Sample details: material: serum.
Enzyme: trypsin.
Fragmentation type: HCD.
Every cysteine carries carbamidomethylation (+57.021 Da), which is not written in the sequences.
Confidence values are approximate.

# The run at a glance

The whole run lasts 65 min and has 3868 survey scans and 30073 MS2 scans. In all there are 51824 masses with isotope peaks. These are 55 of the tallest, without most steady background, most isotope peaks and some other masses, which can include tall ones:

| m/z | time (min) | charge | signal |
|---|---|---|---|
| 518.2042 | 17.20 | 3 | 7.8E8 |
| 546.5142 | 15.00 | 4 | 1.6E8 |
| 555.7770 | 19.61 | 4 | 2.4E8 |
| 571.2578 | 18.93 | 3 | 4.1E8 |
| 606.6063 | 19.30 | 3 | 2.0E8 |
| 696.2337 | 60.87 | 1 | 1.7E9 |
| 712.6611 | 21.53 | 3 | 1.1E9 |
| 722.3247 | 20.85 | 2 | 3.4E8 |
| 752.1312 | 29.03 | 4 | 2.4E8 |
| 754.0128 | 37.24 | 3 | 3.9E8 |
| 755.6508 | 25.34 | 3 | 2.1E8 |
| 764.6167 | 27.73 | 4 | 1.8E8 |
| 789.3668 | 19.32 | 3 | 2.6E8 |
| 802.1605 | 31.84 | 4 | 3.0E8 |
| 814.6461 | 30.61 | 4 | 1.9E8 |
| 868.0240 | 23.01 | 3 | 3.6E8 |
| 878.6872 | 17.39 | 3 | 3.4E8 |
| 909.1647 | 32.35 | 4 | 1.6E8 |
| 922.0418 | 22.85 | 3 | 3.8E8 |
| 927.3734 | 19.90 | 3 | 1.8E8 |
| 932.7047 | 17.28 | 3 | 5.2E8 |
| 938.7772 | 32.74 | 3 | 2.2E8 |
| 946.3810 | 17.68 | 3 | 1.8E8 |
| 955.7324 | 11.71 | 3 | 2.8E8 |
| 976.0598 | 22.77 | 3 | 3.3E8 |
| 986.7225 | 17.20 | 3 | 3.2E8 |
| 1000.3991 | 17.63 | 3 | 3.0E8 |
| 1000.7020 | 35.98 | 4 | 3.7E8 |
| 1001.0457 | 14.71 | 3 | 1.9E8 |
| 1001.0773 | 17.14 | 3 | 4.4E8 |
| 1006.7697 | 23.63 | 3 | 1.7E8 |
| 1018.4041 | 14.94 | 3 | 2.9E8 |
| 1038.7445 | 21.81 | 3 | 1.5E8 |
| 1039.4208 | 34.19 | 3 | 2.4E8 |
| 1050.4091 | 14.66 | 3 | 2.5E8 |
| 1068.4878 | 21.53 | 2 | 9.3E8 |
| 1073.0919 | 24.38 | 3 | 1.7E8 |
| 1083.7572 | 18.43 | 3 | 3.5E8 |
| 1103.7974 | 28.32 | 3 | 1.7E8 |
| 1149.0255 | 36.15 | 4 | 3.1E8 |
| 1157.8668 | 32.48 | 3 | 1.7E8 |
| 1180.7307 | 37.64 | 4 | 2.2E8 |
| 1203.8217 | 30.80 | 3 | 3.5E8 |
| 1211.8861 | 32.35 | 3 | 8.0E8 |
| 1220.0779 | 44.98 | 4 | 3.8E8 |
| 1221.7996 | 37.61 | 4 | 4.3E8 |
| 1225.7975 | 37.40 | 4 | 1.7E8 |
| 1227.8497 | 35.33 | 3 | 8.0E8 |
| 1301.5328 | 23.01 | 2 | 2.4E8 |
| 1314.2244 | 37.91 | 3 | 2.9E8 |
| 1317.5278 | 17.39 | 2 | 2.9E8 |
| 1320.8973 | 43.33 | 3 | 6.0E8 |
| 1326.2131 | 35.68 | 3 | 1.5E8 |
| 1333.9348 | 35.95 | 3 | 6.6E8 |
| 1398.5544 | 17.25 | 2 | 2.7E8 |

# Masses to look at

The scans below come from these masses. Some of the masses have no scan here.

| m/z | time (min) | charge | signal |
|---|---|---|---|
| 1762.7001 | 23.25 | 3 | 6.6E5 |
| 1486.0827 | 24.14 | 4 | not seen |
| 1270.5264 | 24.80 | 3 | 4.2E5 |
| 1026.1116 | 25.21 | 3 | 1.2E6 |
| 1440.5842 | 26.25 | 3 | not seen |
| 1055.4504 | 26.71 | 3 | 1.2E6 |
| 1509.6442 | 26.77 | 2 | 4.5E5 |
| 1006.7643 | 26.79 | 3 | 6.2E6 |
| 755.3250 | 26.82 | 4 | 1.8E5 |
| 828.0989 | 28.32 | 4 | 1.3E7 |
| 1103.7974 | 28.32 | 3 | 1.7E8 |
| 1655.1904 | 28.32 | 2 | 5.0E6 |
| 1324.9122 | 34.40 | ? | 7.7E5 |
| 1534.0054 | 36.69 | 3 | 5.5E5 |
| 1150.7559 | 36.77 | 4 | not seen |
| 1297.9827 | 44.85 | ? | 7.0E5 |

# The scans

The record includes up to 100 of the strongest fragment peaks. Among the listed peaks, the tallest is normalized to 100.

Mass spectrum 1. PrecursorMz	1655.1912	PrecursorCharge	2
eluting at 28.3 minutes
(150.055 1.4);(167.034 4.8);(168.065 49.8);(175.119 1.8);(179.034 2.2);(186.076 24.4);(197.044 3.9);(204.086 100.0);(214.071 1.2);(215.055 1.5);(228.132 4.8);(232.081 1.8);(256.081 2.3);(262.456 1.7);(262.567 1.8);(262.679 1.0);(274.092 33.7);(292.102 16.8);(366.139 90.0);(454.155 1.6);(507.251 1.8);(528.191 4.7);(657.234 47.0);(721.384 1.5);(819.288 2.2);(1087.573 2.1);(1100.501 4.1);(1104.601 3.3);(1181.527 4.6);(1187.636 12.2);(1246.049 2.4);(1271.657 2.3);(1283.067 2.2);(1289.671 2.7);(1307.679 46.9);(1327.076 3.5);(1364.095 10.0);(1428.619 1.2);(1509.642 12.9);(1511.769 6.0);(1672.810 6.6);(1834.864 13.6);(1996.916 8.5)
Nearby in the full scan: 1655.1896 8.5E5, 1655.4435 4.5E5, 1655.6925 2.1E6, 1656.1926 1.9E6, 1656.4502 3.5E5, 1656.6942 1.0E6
Interpretation: GLN[+2204.7724]VTLSSTGR
ID confidence: 90%
What each peak is:
mz,ion
168.07,HexNAc-2H2O
175.12,y1
186.08,HexNAc-H2O
204.09,HexNAc
228.13,LN internal
274.09,NeuAc-H2O
292.10,NeuAc
366.14,HexHexNAc
507.25,y5
528.19,Hex2HexNAc
657.23,HexHexNAcNeuAc
721.38,y7
1104.60,Y0
1307.68,Y1
1672.81,Y3
1834.86,Y4
1996.92,Y5

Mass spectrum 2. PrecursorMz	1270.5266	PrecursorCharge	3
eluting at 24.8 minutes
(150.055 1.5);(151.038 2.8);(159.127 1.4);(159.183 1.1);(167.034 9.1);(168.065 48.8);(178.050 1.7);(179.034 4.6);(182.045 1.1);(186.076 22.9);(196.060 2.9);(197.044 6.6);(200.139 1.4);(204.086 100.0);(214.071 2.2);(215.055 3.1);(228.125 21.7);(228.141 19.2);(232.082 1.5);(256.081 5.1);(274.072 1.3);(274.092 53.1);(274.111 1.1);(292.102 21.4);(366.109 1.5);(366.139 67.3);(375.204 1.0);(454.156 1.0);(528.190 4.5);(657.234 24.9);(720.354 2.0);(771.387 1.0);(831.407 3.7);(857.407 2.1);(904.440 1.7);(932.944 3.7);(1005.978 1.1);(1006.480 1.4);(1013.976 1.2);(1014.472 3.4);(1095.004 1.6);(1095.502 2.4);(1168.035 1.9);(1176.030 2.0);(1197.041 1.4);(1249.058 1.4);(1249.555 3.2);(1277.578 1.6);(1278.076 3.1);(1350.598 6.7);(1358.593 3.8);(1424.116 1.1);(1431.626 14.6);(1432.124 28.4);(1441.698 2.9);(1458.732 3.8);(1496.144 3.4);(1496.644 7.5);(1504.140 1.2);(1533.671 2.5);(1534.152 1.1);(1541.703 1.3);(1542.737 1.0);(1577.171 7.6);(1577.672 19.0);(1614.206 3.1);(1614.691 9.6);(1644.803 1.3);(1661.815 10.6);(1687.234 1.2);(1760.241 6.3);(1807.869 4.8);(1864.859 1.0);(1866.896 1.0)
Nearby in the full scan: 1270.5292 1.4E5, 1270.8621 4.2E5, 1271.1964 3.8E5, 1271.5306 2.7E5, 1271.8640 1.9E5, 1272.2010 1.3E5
Interpretation: NLFLNHSENATAK + an N-glycan of composition HexNAc4Hex5Fuc1NeuAc2 (+2350.830 Da) (site open)
ID confidence: 90%
What each peak is:
mz,ion
168.07,HexNAc-2H2O
186.08,HexNAc-H2O
200.14,a2
204.09,HexNAc
274.09,NeuAc-H2O
292.10,NeuAc
366.14,HexHexNAc
375.20,b3
528.19,Hex2HexNAc
657.23,HexHexNAcNeuAc
720.35,y7
831.41,Y1(2+)
857.41,y8
904.44,Y1+Fuc(2+)
932.94,Y2(2+)
1005.98,Y2+Fuc(2+)
1006.48,Y2+Fuc(2+) 13C
1013.98,Y3(2+)
1095.00,Y4(2+)
1095.50,Y4(2+) 13C
1176.03,Y5(2+)
1458.73,Y0
1661.82,Y1
1807.87,Y1+Fuc
1864.86,Y2

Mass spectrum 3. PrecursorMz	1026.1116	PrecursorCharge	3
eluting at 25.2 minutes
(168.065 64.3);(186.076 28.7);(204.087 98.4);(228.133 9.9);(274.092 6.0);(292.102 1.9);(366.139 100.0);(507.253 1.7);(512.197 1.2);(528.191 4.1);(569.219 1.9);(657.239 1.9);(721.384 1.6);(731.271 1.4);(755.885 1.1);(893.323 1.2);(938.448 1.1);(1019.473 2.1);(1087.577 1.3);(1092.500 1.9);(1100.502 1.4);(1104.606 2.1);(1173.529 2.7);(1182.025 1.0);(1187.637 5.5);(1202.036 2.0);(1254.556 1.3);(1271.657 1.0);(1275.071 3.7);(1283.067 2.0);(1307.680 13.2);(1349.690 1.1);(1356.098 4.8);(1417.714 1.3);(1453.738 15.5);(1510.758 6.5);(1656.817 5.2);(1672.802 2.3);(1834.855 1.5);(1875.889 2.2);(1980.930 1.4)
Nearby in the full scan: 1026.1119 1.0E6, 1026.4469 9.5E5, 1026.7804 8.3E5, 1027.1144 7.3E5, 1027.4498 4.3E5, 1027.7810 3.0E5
Interpretation: GLNVTLSSTGR with an N-glycan of about 1972 Da, composition not settled
ID confidence: 90%
What each peak is:
mz,ion
168.07,HexNAc-2H2O
186.08,HexNAc-H2O
204.09,HexNAc
228.13,LN internal
366.14,HexHexNAc
507.25,y5
512.20,HexHexNAcFuc
528.19,Hex2HexNAc
721.38,y7
755.89,Y2(2+)
1104.61,Y0
1307.68,Y1
1453.74,Y1+Fuc
1510.76,Y2
1656.82,Y2+Fuc
1672.80,Y3
1834.86,Y4

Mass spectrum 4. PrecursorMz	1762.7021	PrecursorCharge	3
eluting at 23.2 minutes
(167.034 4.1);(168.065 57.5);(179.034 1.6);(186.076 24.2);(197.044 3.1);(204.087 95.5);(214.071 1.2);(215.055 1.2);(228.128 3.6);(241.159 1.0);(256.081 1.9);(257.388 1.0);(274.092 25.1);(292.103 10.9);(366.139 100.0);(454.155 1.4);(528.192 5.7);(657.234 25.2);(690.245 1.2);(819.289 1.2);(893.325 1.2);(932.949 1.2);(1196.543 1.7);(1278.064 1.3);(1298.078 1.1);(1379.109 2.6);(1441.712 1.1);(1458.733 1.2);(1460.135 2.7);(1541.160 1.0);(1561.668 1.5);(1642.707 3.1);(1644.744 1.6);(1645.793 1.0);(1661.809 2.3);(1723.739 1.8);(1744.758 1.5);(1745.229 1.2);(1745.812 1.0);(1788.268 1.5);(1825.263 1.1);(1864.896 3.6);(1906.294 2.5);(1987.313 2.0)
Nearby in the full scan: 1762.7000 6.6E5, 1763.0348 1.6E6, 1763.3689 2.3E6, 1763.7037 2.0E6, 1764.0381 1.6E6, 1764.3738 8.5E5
Interpretation: no confident match

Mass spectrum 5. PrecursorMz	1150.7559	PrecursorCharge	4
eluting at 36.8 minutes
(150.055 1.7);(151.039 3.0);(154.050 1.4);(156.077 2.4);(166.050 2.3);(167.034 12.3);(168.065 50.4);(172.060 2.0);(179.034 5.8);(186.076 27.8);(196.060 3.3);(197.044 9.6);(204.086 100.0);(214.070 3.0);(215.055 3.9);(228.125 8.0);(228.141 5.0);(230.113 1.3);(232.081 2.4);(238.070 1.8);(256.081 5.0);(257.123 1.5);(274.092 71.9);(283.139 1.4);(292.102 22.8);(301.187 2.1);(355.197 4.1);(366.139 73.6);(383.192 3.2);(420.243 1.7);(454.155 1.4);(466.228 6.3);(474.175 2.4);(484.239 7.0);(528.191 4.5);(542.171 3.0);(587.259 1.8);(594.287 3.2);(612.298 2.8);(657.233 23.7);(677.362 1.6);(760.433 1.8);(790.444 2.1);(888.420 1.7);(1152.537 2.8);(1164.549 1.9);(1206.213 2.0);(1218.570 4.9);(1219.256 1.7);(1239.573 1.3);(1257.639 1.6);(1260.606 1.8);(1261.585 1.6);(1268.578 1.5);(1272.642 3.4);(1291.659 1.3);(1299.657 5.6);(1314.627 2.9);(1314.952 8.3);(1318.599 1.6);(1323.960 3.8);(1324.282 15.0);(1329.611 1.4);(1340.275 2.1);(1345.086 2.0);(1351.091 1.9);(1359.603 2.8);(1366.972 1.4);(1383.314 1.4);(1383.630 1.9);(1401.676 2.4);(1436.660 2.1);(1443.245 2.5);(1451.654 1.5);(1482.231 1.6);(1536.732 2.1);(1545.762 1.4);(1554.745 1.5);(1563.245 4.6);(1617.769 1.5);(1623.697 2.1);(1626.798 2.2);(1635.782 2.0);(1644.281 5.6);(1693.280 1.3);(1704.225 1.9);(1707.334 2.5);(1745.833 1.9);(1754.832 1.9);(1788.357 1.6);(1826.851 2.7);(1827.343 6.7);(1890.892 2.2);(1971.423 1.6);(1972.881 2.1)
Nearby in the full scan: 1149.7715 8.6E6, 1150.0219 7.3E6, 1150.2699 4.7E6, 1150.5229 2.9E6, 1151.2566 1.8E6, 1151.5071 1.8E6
Interpretation: LNAAKALPQPQNVTSLLGCTH, glycosylated (about 2367 Da of glycan, composition uncertain)
ID confidence: 90%
What each peak is:
mz,ion
156.08,y1
168.07,HexNAc-2H2O
186.08,HexNAc-H2O
204.09,HexNAc
257.12,y2
274.09,NeuAc-H2O
292.10,NeuAc
366.14,HexHexNAc
474.18,y4
528.19,Hex2HexNAc
587.26,y5
657.23,HexHexNAcNeuAc
888.42,y8
1482.23,Y4(2+)
1563.25,Y5(2+)

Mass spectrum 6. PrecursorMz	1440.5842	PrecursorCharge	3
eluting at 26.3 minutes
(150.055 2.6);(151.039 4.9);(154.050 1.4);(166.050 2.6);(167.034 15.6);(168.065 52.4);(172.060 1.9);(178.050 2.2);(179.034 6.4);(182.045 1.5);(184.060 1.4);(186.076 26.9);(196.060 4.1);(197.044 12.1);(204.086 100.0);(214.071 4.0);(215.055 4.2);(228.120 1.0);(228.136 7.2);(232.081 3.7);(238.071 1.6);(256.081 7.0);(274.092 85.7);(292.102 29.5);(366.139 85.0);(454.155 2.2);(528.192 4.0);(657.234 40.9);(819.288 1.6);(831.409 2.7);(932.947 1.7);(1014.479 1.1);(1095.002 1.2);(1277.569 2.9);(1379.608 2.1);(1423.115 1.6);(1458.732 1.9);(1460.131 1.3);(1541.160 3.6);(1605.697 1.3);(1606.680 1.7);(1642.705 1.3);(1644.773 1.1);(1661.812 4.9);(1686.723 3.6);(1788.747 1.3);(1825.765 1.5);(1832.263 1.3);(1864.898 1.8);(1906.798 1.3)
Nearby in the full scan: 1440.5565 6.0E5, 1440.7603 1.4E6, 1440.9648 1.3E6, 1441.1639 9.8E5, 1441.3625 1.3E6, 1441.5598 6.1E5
Interpretation: not identified

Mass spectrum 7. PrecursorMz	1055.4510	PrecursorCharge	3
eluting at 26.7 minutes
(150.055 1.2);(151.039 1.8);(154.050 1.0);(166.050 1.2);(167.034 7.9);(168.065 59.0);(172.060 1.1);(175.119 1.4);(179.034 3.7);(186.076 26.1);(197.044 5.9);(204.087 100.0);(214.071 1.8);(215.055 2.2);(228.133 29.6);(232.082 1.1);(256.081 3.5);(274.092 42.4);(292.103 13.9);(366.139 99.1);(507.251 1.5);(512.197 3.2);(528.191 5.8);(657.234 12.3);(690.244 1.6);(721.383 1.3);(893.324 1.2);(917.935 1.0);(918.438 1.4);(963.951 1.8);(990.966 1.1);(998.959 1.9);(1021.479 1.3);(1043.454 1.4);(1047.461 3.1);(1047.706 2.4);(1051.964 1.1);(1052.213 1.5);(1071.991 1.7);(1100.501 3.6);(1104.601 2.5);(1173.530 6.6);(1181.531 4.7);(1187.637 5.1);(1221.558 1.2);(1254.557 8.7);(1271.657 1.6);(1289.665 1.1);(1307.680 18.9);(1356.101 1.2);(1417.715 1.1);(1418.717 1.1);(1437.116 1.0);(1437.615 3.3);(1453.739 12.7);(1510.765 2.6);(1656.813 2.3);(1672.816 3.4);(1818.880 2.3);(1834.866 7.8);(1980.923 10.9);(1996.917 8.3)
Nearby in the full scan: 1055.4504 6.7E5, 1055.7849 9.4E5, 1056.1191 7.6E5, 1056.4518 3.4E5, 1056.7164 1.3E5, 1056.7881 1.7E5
Interpretation: GLN[+2059.7349]VTLSSTGR
ID confidence: 90%
What each peak is:
mz,ion
168.07,HexNAc-2H2O
175.12,y1
186.08,HexNAc-H2O
204.09,HexNAc
228.13,LN internal
274.09,NeuAc-H2O
292.10,NeuAc
366.14,HexHexNAc
507.25,y5
512.20,HexHexNAcFuc
528.19,Hex2HexNAc
657.23,HexHexNAcNeuAc
721.38,y7
917.94,Y4(2+)
918.44,Y4(2+) 13C
998.96,Y5(2+)
1104.60,Y0
1307.68,Y1
1453.74,Y1+Fuc
1510.77,Y2
1656.81,Y2+Fuc
1672.82,Y3
1834.87,Y4
1996.92,Y5

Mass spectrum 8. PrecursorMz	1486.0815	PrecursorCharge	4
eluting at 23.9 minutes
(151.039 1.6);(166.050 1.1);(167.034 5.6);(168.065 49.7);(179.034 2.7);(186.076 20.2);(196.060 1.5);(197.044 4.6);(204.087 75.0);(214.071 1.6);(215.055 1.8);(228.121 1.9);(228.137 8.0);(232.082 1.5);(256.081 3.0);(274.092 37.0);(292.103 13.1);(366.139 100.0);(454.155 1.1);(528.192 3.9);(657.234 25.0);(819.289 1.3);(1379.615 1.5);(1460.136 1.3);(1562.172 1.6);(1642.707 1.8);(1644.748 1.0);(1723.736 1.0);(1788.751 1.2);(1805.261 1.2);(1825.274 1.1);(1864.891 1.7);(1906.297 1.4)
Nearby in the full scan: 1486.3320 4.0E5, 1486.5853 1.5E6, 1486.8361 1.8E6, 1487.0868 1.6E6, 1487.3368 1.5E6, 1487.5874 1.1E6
Interpretation: none found

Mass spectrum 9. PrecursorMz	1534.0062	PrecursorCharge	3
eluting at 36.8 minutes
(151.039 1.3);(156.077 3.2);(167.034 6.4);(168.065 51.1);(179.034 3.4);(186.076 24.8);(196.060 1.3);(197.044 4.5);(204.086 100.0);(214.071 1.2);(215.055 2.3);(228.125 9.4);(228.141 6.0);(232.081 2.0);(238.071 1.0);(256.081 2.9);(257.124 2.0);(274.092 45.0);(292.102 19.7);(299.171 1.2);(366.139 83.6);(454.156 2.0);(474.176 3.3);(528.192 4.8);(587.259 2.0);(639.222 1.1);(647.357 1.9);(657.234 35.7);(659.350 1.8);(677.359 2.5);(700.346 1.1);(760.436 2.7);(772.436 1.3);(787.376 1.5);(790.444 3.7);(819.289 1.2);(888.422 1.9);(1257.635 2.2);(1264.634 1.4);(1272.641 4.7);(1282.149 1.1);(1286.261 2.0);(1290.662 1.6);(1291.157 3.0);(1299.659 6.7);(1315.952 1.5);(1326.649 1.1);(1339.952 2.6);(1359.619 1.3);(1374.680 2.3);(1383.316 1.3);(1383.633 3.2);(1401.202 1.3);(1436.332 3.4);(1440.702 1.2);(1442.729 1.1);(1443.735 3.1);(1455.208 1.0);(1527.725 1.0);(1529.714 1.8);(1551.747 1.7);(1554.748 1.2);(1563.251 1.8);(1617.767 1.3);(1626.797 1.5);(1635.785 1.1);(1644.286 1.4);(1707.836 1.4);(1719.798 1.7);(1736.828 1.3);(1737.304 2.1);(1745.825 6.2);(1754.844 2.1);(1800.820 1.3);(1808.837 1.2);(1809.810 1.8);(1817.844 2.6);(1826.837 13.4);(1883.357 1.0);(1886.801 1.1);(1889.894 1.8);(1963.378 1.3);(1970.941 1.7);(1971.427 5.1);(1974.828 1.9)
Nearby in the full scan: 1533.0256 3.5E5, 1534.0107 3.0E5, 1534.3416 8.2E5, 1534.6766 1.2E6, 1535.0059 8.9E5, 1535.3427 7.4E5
Interpretation: LNAAKALPQPQNVTSLLGCTH plus an N-glycan near 2367 Da; its composition is open
ID confidence: 90%
What each peak is:
mz,ion
156.08,y1
168.07,HexNAc-2H2O
186.08,HexNAc-H2O
204.09,HexNAc
257.12,y2
274.09,NeuAc-H2O
292.10,NeuAc
299.17,b3
366.14,HexHexNAc
474.18,y4
528.19,Hex2HexNAc
587.26,y5
657.23,HexHexNAcNeuAc
700.35,y6
787.38,y7
888.42,y8
1326.65,y12
1401.20,Y3(2+)
1551.75,y14
1563.25,Y5(2+)

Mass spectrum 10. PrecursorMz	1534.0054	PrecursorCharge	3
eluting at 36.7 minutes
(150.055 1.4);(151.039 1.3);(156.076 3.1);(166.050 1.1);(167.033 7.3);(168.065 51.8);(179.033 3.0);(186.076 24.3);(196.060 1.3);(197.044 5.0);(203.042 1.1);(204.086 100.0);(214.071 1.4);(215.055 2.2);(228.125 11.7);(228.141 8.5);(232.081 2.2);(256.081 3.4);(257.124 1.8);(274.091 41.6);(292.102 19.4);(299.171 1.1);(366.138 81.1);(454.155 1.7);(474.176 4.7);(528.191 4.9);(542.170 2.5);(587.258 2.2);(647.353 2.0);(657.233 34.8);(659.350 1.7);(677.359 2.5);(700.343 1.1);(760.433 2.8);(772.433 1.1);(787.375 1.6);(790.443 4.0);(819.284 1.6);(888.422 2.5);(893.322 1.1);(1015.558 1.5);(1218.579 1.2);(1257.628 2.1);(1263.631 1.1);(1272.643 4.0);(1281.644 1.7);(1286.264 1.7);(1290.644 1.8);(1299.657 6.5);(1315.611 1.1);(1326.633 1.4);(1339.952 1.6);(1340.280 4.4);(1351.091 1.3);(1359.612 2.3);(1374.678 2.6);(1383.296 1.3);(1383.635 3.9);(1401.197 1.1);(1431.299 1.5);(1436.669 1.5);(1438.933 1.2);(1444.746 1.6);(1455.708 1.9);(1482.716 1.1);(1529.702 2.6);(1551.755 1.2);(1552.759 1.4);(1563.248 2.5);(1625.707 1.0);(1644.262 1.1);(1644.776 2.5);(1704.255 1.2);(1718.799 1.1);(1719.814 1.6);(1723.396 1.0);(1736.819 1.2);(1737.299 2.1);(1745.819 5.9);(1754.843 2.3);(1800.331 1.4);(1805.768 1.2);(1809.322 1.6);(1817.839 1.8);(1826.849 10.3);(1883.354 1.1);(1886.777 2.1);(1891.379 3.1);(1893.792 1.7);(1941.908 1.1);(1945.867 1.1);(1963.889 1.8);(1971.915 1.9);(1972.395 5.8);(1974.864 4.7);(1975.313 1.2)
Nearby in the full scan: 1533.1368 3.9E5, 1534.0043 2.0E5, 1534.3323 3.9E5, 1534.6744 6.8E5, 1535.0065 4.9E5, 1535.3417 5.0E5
Interpretation: LNAAKALPQPQNVTSLLGCTH, glycosylated (about 2367 Da of glycan, composition uncertain)
ID confidence: 90%
What each peak is:
mz,ion
156.08,y1
168.07,HexNAc-2H2O
186.08,HexNAc-H2O
204.09,HexNAc
257.12,y2
274.09,NeuAc-H2O
292.10,NeuAc
299.17,b3
366.14,HexHexNAc
474.18,y4
528.19,Hex2HexNAc
587.26,y5
657.23,HexHexNAcNeuAc
700.34,y6
787.38,y7
888.42,y8
1326.63,y12
1401.20,Y3(2+)
1551.76,y14
1552.76,y14 13C
1563.25,Y5(2+)

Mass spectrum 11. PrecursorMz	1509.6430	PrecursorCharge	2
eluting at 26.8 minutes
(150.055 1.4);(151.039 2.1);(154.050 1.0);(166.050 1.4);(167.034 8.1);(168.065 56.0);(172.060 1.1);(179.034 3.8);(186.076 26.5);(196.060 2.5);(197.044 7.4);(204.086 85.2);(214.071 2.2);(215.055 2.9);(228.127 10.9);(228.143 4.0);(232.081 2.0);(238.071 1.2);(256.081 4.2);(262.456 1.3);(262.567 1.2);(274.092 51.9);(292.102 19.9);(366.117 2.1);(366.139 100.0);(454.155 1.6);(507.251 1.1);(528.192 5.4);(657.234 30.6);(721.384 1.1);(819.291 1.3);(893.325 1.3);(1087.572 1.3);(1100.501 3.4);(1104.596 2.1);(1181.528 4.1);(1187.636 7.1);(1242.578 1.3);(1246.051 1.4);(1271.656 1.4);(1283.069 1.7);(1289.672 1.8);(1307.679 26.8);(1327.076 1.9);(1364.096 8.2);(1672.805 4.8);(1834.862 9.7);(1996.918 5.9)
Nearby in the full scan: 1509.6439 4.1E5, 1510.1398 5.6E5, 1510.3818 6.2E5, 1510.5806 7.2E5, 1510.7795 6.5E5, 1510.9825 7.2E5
Interpretation: GLN[+1913.6770]VTLSSTGR
ID confidence: 90%
What each peak is:
mz,ion
168.07,HexNAc-2H2O
186.08,HexNAc-H2O
204.09,HexNAc
274.09,NeuAc-H2O
292.10,NeuAc
366.14,HexHexNAc
507.25,y5
528.19,Hex2HexNAc
657.23,HexHexNAcNeuAc
721.38,y7
1104.60,Y0
1307.68,Y1
1672.81,Y3
1834.86,Y4
1996.92,Y5

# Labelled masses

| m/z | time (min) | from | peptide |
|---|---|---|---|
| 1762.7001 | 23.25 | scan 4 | unassigned |
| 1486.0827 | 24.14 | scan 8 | unassigned |
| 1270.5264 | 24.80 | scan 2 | NLFLNHSENATAK + an N-glycan of composition HexNAc4Hex5Fuc1NeuAc2 (+2350.830 Da) (site open) |
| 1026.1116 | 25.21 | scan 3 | GLNVTLSSTGR plus an N-glycan near 1972 Da; its composition is open |
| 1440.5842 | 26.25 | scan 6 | unassigned |
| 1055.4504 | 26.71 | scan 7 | GLN[+2059.7349]VTLSSTGR |
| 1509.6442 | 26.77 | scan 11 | GLN[+1913.6770]VTLSSTGR |
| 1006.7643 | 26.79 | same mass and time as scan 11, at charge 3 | GLN[+1913.6770]VTLSSTGR |
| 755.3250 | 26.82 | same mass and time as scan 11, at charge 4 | GLN[+1913.6770]VTLSSTGR |
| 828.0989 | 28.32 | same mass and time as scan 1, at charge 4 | GLN[+2204.7724]VTLSSTGR |
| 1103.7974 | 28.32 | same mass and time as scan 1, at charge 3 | GLN[+2204.7724]VTLSSTGR |
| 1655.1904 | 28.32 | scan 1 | GLN[+2204.7724]VTLSSTGR |
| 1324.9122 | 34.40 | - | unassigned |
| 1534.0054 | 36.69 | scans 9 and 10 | LNAAKALPQPQNVTSLLGCTH carrying about 2367 Da of N-glycan of unsettled composition |
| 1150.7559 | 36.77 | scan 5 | LNAAKALPQPQNVTSLLGCTH carrying about 2367 Da of N-glycan of unsettled composition |
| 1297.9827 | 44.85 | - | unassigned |